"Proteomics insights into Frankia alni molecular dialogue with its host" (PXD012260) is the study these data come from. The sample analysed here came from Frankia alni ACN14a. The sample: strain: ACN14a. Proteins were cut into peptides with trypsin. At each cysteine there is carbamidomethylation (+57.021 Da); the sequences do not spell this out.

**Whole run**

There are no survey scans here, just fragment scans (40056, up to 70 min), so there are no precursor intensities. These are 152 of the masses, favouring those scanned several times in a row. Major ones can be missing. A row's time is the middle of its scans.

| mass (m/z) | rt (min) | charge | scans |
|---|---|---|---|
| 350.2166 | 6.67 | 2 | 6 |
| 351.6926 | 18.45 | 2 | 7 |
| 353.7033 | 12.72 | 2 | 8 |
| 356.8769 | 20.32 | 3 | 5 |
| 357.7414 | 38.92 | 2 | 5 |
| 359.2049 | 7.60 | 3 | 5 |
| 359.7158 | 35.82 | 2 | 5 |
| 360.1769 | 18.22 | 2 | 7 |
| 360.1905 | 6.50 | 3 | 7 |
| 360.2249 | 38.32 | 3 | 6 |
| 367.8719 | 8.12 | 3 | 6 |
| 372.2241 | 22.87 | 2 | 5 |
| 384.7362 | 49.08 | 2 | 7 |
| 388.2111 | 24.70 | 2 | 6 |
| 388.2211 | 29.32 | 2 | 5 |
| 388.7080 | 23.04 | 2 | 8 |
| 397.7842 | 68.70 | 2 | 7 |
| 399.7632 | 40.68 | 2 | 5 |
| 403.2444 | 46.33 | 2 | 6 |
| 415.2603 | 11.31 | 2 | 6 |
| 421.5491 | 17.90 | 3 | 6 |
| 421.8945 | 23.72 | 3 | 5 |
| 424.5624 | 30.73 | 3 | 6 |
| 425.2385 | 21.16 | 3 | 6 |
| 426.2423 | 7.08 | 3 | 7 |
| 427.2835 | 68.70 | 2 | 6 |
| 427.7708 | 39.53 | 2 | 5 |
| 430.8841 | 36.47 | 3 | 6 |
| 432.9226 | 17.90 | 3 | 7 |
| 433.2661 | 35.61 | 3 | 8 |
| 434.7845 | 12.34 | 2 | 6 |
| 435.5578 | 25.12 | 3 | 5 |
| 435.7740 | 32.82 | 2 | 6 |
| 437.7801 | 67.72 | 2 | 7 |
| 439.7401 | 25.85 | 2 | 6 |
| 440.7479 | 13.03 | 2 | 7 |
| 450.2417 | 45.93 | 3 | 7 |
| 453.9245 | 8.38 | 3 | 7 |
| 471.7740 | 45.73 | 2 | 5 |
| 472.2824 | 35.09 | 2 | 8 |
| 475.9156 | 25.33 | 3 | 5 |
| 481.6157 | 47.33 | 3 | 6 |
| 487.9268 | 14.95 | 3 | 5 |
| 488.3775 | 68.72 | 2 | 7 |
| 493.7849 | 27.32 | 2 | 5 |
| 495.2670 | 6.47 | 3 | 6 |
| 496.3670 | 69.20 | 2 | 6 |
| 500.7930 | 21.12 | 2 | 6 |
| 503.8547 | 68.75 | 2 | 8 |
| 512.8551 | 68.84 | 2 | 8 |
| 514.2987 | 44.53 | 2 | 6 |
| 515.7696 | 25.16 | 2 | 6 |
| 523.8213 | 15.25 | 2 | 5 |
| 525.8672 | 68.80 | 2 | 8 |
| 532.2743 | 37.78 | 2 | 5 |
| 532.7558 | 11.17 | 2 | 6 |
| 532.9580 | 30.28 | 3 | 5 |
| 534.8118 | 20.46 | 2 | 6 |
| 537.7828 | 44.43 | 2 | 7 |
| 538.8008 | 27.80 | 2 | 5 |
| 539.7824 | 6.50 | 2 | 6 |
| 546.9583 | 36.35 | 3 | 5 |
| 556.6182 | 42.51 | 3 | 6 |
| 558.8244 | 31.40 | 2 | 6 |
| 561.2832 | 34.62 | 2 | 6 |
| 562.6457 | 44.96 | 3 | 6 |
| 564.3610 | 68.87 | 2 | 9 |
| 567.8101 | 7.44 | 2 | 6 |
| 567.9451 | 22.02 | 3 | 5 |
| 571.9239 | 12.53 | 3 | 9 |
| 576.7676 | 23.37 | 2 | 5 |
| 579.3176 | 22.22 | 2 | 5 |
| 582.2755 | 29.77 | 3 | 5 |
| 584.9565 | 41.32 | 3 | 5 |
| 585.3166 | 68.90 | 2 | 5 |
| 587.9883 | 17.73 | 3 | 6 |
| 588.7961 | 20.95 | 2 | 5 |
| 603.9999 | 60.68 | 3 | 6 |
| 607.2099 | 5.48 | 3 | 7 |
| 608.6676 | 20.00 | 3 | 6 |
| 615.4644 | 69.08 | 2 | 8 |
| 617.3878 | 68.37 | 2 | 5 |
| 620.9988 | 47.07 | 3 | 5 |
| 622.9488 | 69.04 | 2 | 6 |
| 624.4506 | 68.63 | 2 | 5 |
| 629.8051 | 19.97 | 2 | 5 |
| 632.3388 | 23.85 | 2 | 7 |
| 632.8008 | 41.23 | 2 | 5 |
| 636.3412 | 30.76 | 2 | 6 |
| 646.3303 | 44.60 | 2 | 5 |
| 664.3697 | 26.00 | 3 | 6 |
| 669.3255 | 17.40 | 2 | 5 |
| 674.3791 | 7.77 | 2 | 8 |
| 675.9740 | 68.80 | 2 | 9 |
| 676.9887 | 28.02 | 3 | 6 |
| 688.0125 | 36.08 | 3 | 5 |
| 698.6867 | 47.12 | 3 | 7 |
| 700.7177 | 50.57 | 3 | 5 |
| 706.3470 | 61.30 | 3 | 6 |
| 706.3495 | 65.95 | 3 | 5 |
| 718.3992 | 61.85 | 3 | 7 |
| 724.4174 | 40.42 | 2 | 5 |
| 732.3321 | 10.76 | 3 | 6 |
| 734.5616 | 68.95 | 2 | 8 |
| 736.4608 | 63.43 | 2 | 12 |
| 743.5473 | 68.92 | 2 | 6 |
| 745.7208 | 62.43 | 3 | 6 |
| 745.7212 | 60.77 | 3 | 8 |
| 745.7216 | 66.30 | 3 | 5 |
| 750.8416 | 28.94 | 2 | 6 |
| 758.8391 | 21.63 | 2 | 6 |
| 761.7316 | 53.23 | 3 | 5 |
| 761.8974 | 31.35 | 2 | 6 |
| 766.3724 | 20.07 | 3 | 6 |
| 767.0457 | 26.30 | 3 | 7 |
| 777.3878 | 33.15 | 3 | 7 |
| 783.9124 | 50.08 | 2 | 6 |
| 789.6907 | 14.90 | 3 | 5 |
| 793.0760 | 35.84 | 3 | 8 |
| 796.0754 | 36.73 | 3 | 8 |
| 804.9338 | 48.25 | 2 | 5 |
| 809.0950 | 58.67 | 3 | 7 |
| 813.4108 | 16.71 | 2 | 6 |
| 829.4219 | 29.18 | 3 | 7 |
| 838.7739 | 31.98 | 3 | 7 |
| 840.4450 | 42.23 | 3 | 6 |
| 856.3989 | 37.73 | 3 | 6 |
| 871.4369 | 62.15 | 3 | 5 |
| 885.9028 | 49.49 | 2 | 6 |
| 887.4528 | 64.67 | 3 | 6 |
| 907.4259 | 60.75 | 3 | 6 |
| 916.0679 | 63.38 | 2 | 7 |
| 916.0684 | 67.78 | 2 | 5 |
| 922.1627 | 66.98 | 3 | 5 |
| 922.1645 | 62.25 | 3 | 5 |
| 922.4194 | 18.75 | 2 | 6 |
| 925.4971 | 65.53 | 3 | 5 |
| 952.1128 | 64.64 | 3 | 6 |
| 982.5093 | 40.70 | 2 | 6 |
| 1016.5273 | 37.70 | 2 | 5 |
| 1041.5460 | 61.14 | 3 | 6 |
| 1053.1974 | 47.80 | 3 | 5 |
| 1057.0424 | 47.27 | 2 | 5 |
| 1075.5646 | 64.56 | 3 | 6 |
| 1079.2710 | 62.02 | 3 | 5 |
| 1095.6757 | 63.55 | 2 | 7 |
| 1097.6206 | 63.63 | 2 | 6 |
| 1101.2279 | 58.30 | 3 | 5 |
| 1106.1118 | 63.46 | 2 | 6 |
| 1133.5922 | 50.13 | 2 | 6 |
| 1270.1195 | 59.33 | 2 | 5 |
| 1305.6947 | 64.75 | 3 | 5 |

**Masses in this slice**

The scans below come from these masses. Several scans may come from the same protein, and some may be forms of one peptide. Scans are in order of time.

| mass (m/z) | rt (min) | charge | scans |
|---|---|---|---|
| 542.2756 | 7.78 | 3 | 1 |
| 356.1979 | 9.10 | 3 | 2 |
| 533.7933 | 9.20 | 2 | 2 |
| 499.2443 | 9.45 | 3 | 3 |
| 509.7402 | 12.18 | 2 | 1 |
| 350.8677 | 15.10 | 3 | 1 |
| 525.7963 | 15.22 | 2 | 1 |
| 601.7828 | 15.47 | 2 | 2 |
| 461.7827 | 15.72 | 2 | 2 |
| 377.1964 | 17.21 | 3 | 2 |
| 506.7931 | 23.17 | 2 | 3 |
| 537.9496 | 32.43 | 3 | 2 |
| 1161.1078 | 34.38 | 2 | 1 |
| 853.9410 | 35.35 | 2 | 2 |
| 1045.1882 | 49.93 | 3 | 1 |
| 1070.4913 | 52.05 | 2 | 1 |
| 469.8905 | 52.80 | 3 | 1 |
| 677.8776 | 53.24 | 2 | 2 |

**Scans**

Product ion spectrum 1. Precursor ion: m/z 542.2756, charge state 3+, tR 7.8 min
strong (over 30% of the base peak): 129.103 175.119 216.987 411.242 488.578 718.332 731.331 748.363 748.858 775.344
Matched peaks:
ion	m/z
y1 +R	175.119
y7	718.332
y8 +G	775.344
y15++	748.363
y15++ iso1	748.858
Peptide candidates: {"KHRSPGSVGGCATPGR via the M+1 peak": "90%"}
Source protein: Large ribosomal subunit protein uL3 (rplC, Q0RRS1)

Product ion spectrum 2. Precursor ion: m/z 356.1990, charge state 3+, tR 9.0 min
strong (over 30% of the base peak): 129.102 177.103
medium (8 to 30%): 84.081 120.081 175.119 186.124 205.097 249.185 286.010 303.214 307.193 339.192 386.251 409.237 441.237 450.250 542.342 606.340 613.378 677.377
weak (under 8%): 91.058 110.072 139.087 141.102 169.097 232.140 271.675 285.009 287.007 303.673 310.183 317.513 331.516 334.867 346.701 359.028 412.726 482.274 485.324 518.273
Matched peaks:
ion	m/z
y1 +R	175.119
y2 +K	303.214
y3 +M(ox)	450.250
y5 +GV	606.340
y5++	303.673
y6 +A	677.377
y6++	339.192
y7++ +F	412.726
y8++ +G	441.237
b2 +GK	186.124
b6	518.273
y3-CH4SO	386.251
y5-CH4SO	542.342
y5-CH4SO++	271.675
y6-CH4SO	613.378
y6-CH4SO++	307.193
y8-CH4SO++	409.237
b2-NH3	169.097
precursor-CH4SO+++	334.867
K-NH3 immonium	84.081
F immonium	120.081
Peptide candidates: {"GKGFAGVM(ox)KR": "99%"}
Source protein: Large ribosomal subunit protein uL3 (rplC, Q0RRS1)

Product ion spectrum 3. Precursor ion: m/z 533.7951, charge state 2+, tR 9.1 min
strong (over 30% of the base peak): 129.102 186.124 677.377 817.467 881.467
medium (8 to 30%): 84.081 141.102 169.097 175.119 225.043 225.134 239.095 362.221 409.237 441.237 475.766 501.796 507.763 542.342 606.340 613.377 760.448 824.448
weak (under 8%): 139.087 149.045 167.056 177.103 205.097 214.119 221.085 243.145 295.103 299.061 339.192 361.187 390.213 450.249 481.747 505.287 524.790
Same neutral mass as scan 2, at another charge and at about the same time. Recurring here: that scan's b2, y1, y3, y5, y6, y6++ and y8++.
Matched peaks:
ion	m/z
y1 +R	175.119
y3 +M(ox)K	450.249
y5 +GV	606.340
y6 +A	677.377
y6++	339.192
y7 +F	824.448
y8 +G	881.467
y8++	441.237
y9++ +K	505.287
b2 +GK	186.124
b3 +G	243.145
b4 +F	390.213
y5-CH4SO	542.342
y6-CH4SO	613.377
y7-CH4SO	760.448
y8-CH4SO	817.467
y8-CH4SO++	409.237
b2-NH3	169.097
b3-H2O	225.134
a4	362.221
precursor-CH4SO++	501.796
precursor-H2O++	524.790
K-NH3 immonium	84.081
Peptide candidates: {"GKGFAGVM(ox)KR": "99%"}
Source protein: Large ribosomal subunit protein uL3 (rplC, Q0RRS1)

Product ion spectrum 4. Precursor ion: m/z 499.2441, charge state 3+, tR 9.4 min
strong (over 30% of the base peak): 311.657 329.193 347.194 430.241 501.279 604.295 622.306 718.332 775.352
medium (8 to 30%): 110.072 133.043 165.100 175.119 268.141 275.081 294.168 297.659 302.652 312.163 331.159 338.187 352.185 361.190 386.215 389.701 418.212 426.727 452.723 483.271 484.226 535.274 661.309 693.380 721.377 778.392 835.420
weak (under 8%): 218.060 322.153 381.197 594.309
Matched peaks:
ion	m/z
y1 +R	175.119
y3 +PG	329.193
y3++	165.100
y4 +T	430.241
y5 +A	501.279
y6 +C	661.309
y6++	331.159
y7 +G	718.332
y8 +G	775.352
b2 +HR	294.168
b3 +S	381.197
b5 +PG	535.274
b5++	268.141
b6 +S	622.306
b6++	311.657
b7 +V	721.377
b7++	361.190
b8 +G	778.392
b8++	389.701
b9 +G	835.420
b9++	418.212
y5-H2O	483.271
y6-H2O++	322.153
b6-H2O	604.295
b6-H2O++	302.652
b7-H2O++	352.185
a6	594.309
a7	693.380
GC internal	218.060
GGC internal	275.081
H immonium	110.072
C(cam) immonium	133.043
Peptide candidates: {"HRSPGSVGGCATPGR": "99%"}
Source protein: Large ribosomal subunit protein uL3 (rplC, Q0RRS1)

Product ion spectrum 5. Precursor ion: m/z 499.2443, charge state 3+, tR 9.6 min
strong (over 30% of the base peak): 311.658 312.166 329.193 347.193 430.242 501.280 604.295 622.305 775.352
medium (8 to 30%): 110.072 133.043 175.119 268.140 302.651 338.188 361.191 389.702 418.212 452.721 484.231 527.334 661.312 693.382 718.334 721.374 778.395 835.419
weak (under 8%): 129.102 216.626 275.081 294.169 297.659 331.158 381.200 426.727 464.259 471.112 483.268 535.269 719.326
Same precursor as scan 4 and at about the same time. Shared peaks include that scan's y1, y3, y4, y5, y6, y6++, y7 and y8.
Matched peaks:
ion	m/z
y1 +R	175.119
y3 +PG	329.193
y4 +T	430.242
y5 +A	501.280
y6 +C	661.312
y6++	331.158
y7 +G	718.334
y8 +G	775.352
b2 +HR	294.169
b3 +S	381.200
b5 +PG	535.269
b5++	268.140
b6 +S	622.305
b6++	311.658
b7 +V	721.374
b7++	361.191
b8 +G	778.395
b8++	389.702
b9 +G	835.419
b9++	418.212
y3-NH3	312.166
y5-H2O	483.268
b6-H2O	604.295
b6-H2O++	302.651
a7	693.382
GGC internal	275.081
H immonium	110.072
C(cam) immonium	133.043
Peptide candidates: {"HRSPGSVGGCATPGR": "99%"}
Source protein: Large ribosomal subunit protein uL3 (rplC, Q0RRS1)

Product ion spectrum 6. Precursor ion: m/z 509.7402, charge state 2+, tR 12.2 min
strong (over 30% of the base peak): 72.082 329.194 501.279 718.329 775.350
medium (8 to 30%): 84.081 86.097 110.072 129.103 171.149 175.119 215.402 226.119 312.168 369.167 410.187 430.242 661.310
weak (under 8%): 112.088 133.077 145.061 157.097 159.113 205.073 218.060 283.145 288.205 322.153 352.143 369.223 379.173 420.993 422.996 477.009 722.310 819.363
Relative to scan 4, this peptide measures about 477.24 Da lighter. Recurring here: scan 4's y1, y3, y4, y5, y6, y7 and y8. Shifted by that mass: scan 4's b6 to 145.061 (b2 here).
Matched peaks:
ion	m/z
y1 +R	175.119
y3 +PG	329.194
y4 +T	430.242
y5 +A	501.279
y6 +C	661.310
y7 +G	718.329
y8 +G	775.350
b2 +GS	145.061
y3-NH3	312.168
y6-H2O++	322.153
y8-H2O++	379.173
b3-H2O	226.119
b4-H2O	283.145
VG-CO internal	129.103
VG internal	157.097
GC internal	218.060
V immonium	72.082
R-NH3 immonium	112.088
Peptide candidates: {"GSVGGCATPGR": "99%"}
Source protein: Large ribosomal subunit protein uL3 (rplC, Q0RRS1)

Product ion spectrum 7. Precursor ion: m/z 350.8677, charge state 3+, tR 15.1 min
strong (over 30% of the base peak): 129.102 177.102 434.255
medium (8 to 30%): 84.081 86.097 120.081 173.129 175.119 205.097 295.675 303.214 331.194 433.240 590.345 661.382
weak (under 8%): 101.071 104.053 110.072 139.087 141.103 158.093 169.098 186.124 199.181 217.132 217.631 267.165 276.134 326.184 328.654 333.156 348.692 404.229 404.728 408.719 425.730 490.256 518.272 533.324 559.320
Against scan 2, the neutral mass is about 15.99 Da lighter. Recurring here: scan 2's b2, b6, y1 and y2. Moved by the same mass, divided by the ion's charge: scan 2's y3 to 434.255, y5 to 590.345, y5++ to 295.675, y6 to 661.382, y6++ to 331.194.
Matched peaks:
ion	m/z
y1 +R	175.119
y2 +K	303.214
y3 +M	434.255
y3++	217.631
y4 +V	533.324
y4++	267.165
y5 +G	590.345
y5++	295.675
y6 +A	661.382
y6++	331.194
y7++ +F	404.728
y8++ +G	433.240
b2 +GK	186.124
b6	518.272
y1-NH3	158.093
b2-NH3	169.098
GF-CO internal	177.102
GF internal	205.097
GFA internal	276.134
GFAG internal	333.156
KGFA internal	404.229
K-NH3 immonium	84.081
M immonium	104.053
F immonium	120.081
Peptide candidates: {"GKGFAGVMKR": "99%"}
Source protein: Large ribosomal subunit protein uL3 (rplC, Q0RRS1)

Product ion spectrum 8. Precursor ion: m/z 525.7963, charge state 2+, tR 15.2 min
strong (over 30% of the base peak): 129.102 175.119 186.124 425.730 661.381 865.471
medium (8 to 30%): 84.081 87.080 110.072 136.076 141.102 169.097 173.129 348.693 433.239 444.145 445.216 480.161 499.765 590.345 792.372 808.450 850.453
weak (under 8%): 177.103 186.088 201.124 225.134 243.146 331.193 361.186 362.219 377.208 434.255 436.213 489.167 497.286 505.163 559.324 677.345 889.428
The same neutral mass as scan 7, at another charge and at about the same time. The peaks in common include scan 7's b2, y1, y3, y5, y6, y6++ and y8++.
Matched peaks:
ion	m/z
y1 +R	175.119
y3 +MK	434.255
y5 +GV	590.345
y6 +A	661.381
y6++	331.193
y7 +F	808.450
y8 +G	865.471
y8++	433.239
y9++ +K	497.286
b2 +GK	186.124
b3 +G	243.146
b2-NH3	169.097
b3-H2O	225.134
K-NH3 immonium	84.081
Peptide candidates: {"GKGFAGVMKR": "99%"}
Source protein: Large ribosomal subunit protein uL3 (rplC, Q0RRS1)

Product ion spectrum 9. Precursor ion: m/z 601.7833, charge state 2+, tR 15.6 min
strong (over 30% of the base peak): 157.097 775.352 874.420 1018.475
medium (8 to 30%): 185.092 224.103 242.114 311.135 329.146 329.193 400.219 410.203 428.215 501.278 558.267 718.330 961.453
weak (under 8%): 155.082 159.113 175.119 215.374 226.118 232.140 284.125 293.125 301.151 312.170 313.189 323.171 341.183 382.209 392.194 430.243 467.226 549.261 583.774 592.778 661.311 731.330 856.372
Relative to scan 6, this peptide measures about 184.09 Da heavier. Recurring here: scan 6's y1, y3, y4, y5, y6, y7 and y8. Moved by the same mass: scan 6's b2 to 329.146 (b4 here).
Matched peaks:
ion	m/z
y1 +R	175.119
y2 +G	232.140
y3 +P	329.193
y4 +T	430.243
y5 +A	501.278
y6 +C	661.311
y7 +G	718.330
y8 +G	775.352
y9 +V	874.420
y10 +S	961.453
y11 +G	1018.475
y12++ +P	558.267
b2 +SP	185.092
b3 +G	242.114
b4 +S	329.146
b5 +V	428.215
y3-NH3	312.170
y12-H2O++	549.261
b3-H2O	224.103
b4-H2O	311.135
b5-H2O	410.203
b6-H2O	467.226
a2	157.097
a4	301.151
a5	400.219
precursor-H2O++	592.778
PG internal	155.082
PGSV internal	341.183
Peptide candidates: {"SPGSVGGCATPGR": "99%"}
Source protein: Large ribosomal subunit protein uL3 (rplC, Q0RRS1)

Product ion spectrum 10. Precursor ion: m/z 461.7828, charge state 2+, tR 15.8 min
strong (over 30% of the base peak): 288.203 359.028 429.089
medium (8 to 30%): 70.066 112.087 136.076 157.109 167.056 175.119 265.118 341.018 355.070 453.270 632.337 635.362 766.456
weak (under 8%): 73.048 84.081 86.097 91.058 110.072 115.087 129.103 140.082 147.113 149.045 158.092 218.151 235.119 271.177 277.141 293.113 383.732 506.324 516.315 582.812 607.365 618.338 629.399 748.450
Matched peaks:
ion	m/z
y1 +R	175.119
y2 +L	288.203
y4 +VE	516.315
y5 +L	629.399
y6 +H	766.456
y6++	383.732
b4	506.324
b5 +E	635.362
b6 +L	748.450
y1-H2O	157.109
y1-NH3	158.092
y2-NH3	271.177
b2-NH3	277.141
b5-NH3	618.338
a5	607.365
precursor-NH3++	453.270
L/I immonium	86.097
H immonium	110.072
R-NH3 immonium	112.087
Peptide candidates: {"RHLVELR": "99%"}
Source protein: Large ribosomal subunit protein uL3 (rplC, Q0RRS1)

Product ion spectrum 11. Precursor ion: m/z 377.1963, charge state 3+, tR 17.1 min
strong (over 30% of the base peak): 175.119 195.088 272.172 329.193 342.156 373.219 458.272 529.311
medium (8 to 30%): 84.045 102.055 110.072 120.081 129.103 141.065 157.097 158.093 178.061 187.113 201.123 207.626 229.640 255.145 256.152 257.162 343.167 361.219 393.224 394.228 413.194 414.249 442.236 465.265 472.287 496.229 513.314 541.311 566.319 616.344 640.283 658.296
Matched peaks:
ion	m/z
y1 +R	175.119
y2 +P	272.172
y3 +T	373.219
y3++	187.113
y4 +V	472.287
y5 +G	529.311
y6 +S	616.344
b2 +GH	195.088
b3 +F	342.156
b4 +A	413.194
b7 +TSG	658.296
y1-NH3	158.093
y2-NH3	255.145
y5-H2O++	256.152
b5-H2O	496.229
b7-H2O	640.283
GV-CO internal	129.103
GV internal	157.097
VT internal	201.123
H immonium	110.072
F immonium	120.081
Peptide candidates: {"GHFATSGVTPR": "99%"}
Source protein: Large ribosomal subunit protein uL3 (rplC, Q0RRS1)

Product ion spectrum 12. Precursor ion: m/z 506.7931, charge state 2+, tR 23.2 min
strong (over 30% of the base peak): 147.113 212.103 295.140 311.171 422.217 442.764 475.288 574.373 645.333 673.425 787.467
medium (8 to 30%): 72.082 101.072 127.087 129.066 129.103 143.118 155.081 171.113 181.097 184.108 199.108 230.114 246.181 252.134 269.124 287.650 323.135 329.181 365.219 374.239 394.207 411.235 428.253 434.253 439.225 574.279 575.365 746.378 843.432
Matched peaks:
ion	m/z
y1 +K	147.113
y2 +V	246.181
y3 +Q	374.239
y4 +T	475.288
y6 +VV	673.425
y7 +N	787.467
y8++ +P	442.764
b2 +AG	129.066
b5 +PNV	439.225
y1-H2O	129.103
y8-NH3++	434.253
b4-NH3	323.135
a2	101.072
a5	411.235
GPN internal	269.124
PNV internal	311.171
VTQ internal	329.181
VVTQ internal	428.253
V immonium	72.082
Peptide candidates: {"AGPNVVTQVK": "99%"}
Source protein: Large ribosomal subunit protein uL3 (rplC, Q0RRS1)

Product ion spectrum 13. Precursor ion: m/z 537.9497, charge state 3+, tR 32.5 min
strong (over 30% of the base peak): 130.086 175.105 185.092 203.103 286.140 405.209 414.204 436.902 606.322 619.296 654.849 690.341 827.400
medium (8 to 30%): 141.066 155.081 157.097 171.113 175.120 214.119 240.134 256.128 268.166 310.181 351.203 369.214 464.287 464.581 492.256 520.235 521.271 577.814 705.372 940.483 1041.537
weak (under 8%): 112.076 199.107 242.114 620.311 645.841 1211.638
Matched peaks:
ion	m/z
y1 +R	175.120
y3 +TE	405.209
y4 +D	520.235
y6 +AV	690.341
y7 +H	827.400
y7++	414.204
y8 +I	940.483
y9 +T	1041.537
y9++	521.271
y10++ +L	577.814
y11 +G	1211.638
y11++	606.322
y12+++ +P	436.902
y13++ +T	705.372
b2 +TT	203.103
b13++	654.849
b2-H2O	185.092
b3-H2O	286.140
b13-H2O++	645.841
a2	175.105
PG internal	155.081
GL internal	171.113
TP internal	199.107
TPG internal	256.128
PGL internal	268.166
TPGL internal	369.214
Peptide candidates: {"TTTPGLTIHAVDTER": "99%"}
Source protein: Large ribosomal subunit protein uL3 (rplC, Q0RRS1)

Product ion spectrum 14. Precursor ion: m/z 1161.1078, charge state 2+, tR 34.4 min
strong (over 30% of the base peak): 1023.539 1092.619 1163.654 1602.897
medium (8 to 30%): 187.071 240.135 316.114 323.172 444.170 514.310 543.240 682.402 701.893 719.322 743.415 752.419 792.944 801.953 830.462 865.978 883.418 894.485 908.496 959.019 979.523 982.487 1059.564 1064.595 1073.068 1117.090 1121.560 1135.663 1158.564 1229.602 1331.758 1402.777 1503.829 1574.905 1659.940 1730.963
Matched peaks:
ion	m/z
y8	719.322
y13	1158.564
y14 +A	1229.602
b5	514.310
b7 +PA	682.402
b9 +PE	908.496
b10 +A	979.523
b11 +I	1092.619
b12 +A	1163.654
b14 +PA	1331.758
b15 +A	1402.777
b15++	701.893
b16 +T	1503.829
b16++	752.419
b17 +V	1602.897
b17++	801.953
b18++ +G	830.462
b19 +A	1730.963
b19++	865.978
b20++ +G	894.485
b21++ +E	959.019
b22++ +E	1023.539
b23++ +V	1073.068
b16-H2O++	743.415
b17-H2O++	792.944
a12	1135.663
a17	1574.905
GE internal	187.071
APA internal	240.135
GEE internal	316.114
Peptide candidates: {"SAAKRPAPEAIAPAATVGAGEEVSA": "99%"}
Source protein: Large ribosomal subunit protein uL3 (rplC, Q0RRS1)

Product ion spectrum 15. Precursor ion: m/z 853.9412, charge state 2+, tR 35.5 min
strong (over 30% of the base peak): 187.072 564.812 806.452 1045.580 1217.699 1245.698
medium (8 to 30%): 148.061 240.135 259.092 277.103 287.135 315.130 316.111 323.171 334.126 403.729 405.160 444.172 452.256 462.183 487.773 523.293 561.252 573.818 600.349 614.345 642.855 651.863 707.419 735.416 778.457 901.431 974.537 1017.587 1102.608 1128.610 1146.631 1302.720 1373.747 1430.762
Matched peaks:
ion	m/z
y1 +E	148.061
y2 +E	277.103
y3 +G	334.126
y4 +A	405.160
y5 +G	462.183
y6 +V	561.252
y10	901.431
b7	735.416
b8 +A	806.452
b9++ +P	452.256
b10 +A	974.537
b10++	487.773
b11 +A	1045.580
b11++	523.293
b12 +T	1146.631
b12++	573.818
b13 +V	1245.698
b14 +G	1302.720
b14++	651.863
b15 +A	1373.747
y2-H2O	259.092
y3-H2O	316.111
y5-H2O	444.172
b12-H2O	1128.610
b12-H2O++	564.812
b13-H2O++	614.345
b14-H2O++	642.855
a7	707.419
a8	778.457
a11	1017.587
a13	1217.699
GE internal	187.072
APA internal	240.135
GAGE internal	315.130
Peptide candidates: {"RPAPEAIAPAATVGAGEE": "99%"}
Source protein: Large ribosomal subunit protein uL3 (rplC, Q0RRS1)

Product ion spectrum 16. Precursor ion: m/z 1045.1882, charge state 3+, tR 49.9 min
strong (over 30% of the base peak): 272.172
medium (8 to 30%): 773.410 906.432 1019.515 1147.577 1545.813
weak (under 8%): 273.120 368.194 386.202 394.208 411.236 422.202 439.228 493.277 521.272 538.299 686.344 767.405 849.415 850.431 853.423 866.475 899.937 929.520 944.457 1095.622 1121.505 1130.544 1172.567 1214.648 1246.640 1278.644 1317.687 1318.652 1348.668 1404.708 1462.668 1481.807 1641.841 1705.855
Matched peaks:
ion	m/z
y2 +PR	272.172
y6	686.344
y7 +Y	849.415
y8 +G	906.432
y9 +L	1019.515
y10 +Q	1147.577
y11 +V	1246.640
y12 +A	1317.687
y13 +S	1404.708
b5	439.228
b6 +V	538.299
b8 +TQ	767.405
b9 +V	866.475
b11 +KT	1095.622
b19++	944.457
y10-NH3	1130.544
b5-NH3	422.202
b6-NH3	521.272
b18-H2O++	899.937
a5	411.236
GPNV internal	368.194
SAVQ internal	386.202
Peptide candidates: {"AGPNVVTQVKTPDSDGYSAVQLGYGEIDPR": "90%"}
Source protein: Large ribosomal subunit protein uL3 (rplC, Q0RRS1)

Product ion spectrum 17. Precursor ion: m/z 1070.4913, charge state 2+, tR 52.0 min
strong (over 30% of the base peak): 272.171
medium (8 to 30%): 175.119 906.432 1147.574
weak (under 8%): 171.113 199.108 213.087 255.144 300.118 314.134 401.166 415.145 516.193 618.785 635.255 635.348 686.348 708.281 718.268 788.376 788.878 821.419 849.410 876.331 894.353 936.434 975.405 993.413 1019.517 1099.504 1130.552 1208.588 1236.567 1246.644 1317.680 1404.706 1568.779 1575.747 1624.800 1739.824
Relative to scan 16, this peptide measures about 993.57 Da lighter. Shared peaks include scan 16's y6, y7, y8, y9, y10, y11, y12 and y13.
Matched peaks:
ion	m/z
y1 +R	175.119
y2 +P	272.171
y6	686.348
y7 +Y	849.410
y8 +G	906.432
y9 +L	1019.517
y10 +Q	1147.574
y11 +V	1246.644
y12 +A	1317.680
y13 +S	1404.706
y15 +GY	1624.800
y16 +D	1739.824
b2 +TP	199.108
b3 +D	314.134
b4 +S	401.166
b5 +D	516.193
b9	894.353
b10 +V	993.413
y2-NH3	255.144
y10-NH3	1130.552
b7-H2O	718.268
b9-H2O	876.331
b10-H2O	975.405
a2	171.113
PD internal	213.087
PDS internal	300.118
PDSD internal	415.145
Peptide candidates: {"TPDSDGYSAVQLGYGEIDPR": "99%"}
Source protein: Large ribosomal subunit protein uL3 (rplC, Q0RRS1)

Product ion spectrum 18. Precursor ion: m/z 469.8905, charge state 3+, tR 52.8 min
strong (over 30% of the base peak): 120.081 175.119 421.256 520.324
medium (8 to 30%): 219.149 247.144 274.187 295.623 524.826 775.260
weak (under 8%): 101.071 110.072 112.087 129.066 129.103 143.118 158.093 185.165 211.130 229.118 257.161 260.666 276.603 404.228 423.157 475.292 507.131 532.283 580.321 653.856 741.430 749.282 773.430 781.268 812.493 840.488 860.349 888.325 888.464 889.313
Matched peaks:
ion	m/z
y1 +R	175.119
y2 +V	274.187
y3 +F	421.256
y3++	211.130
y4 +V	520.324
y4++	260.666
b2 +GA	129.066
b9	775.260
y1-NH3	158.093
y2-NH3	257.161
y3-NH3	404.228
a2	101.071
VF-CO internal	219.149
VF internal	247.144
R-NH3 immonium	112.087
F immonium	120.081
Peptide candidates: {"GAIPGPDGGLVFVR, carrying an iron(III) ion in place of three protons (+52.911 Da) at an undetermined site": "40%"}
Source protein: Large ribosomal subunit protein uL3 (rplC, Q0RRS1), if the peptide is right

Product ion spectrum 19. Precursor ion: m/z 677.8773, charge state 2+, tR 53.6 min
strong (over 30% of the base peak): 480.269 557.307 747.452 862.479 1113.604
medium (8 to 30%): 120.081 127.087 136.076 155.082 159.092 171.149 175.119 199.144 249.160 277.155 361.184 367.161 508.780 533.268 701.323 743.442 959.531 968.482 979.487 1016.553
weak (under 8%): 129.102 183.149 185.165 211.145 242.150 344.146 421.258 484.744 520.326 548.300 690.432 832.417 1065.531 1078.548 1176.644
Matched peaks:
ion	m/z
y1 +R	175.119
y3 +FV	421.258
y4 +V	520.326
y6 +GL	690.432
y7 +G	747.452
y8 +D	862.479
y9 +P	959.531
y9++	480.269
y10 +G	1016.553
y10++	508.780
y11 +P	1113.604
y11++	557.307
b3 +GAI	242.150
y11-H2O++	548.300
PG-CO internal	127.087
PG internal	155.082
IP-CO internal	183.149
IP internal	211.145
PGPD internal	367.161
F immonium	120.081
Peptide candidates: {"GAIPGPDGGLVFVR": "99%"}
Source protein: Large ribosomal subunit protein uL3 (rplC, Q0RRS1)

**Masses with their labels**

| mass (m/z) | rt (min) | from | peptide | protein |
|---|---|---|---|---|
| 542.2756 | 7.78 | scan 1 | KHRSPGSVGGCATPGR via the M+1 peak | rplC |
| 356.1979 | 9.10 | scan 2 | GKGFAGVM(ox)KR | rplC |
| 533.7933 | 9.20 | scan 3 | GKGFAGVM(ox)KR | rplC |
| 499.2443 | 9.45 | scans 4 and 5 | HRSPGSVGGCATPGR | rplC |
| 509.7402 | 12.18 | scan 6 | GSVGGCATPGR | rplC |
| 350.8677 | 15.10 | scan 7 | GKGFAGVMKR | rplC |
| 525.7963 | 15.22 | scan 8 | GKGFAGVMKR | rplC |
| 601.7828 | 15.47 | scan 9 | SPGSVGGCATPGR | rplC |
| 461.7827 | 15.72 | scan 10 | RHLVELR | rplC |
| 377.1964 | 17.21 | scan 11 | GHFATSGVTPR | rplC |
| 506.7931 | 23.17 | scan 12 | AGPNVVTQVK | rplC |
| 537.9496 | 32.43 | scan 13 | TTTPGLTIHAVDTER | rplC |
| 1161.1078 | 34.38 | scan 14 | SAAKRPAPEAIAPAATVGAGEEVSA | rplC |
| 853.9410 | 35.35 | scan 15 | RPAPEAIAPAATVGAGEE | rplC |
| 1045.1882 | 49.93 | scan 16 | AGPNVVTQVKTPDSDGYSAVQLGYGEIDPR | rplC |
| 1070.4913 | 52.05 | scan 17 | TPDSDGYSAVQLGYGEIDPR | rplC |
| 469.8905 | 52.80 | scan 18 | GAIPGPDGGLVFVR + an iron(III) ion in place of three protons (+52.911 Da) (site open) (only a guess) | rplC, if the peptide is right |
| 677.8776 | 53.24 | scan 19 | GAIPGPDGGLVFVR | rplC |

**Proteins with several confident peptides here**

- Scans 1, 2, 3, 4, 5, 6, 7, 8, 9, 10, 11, 12, 13, 14, 15, 16, 17 and 19: 14 peptides of Large ribosomal subunit protein uL3 (rplC, Q0RRS1). These scans cover residues 34-63, 71-88, 120-129, 144-159, 175-189 and 196-234 of its 234 residues. Scan 18 may belong here too.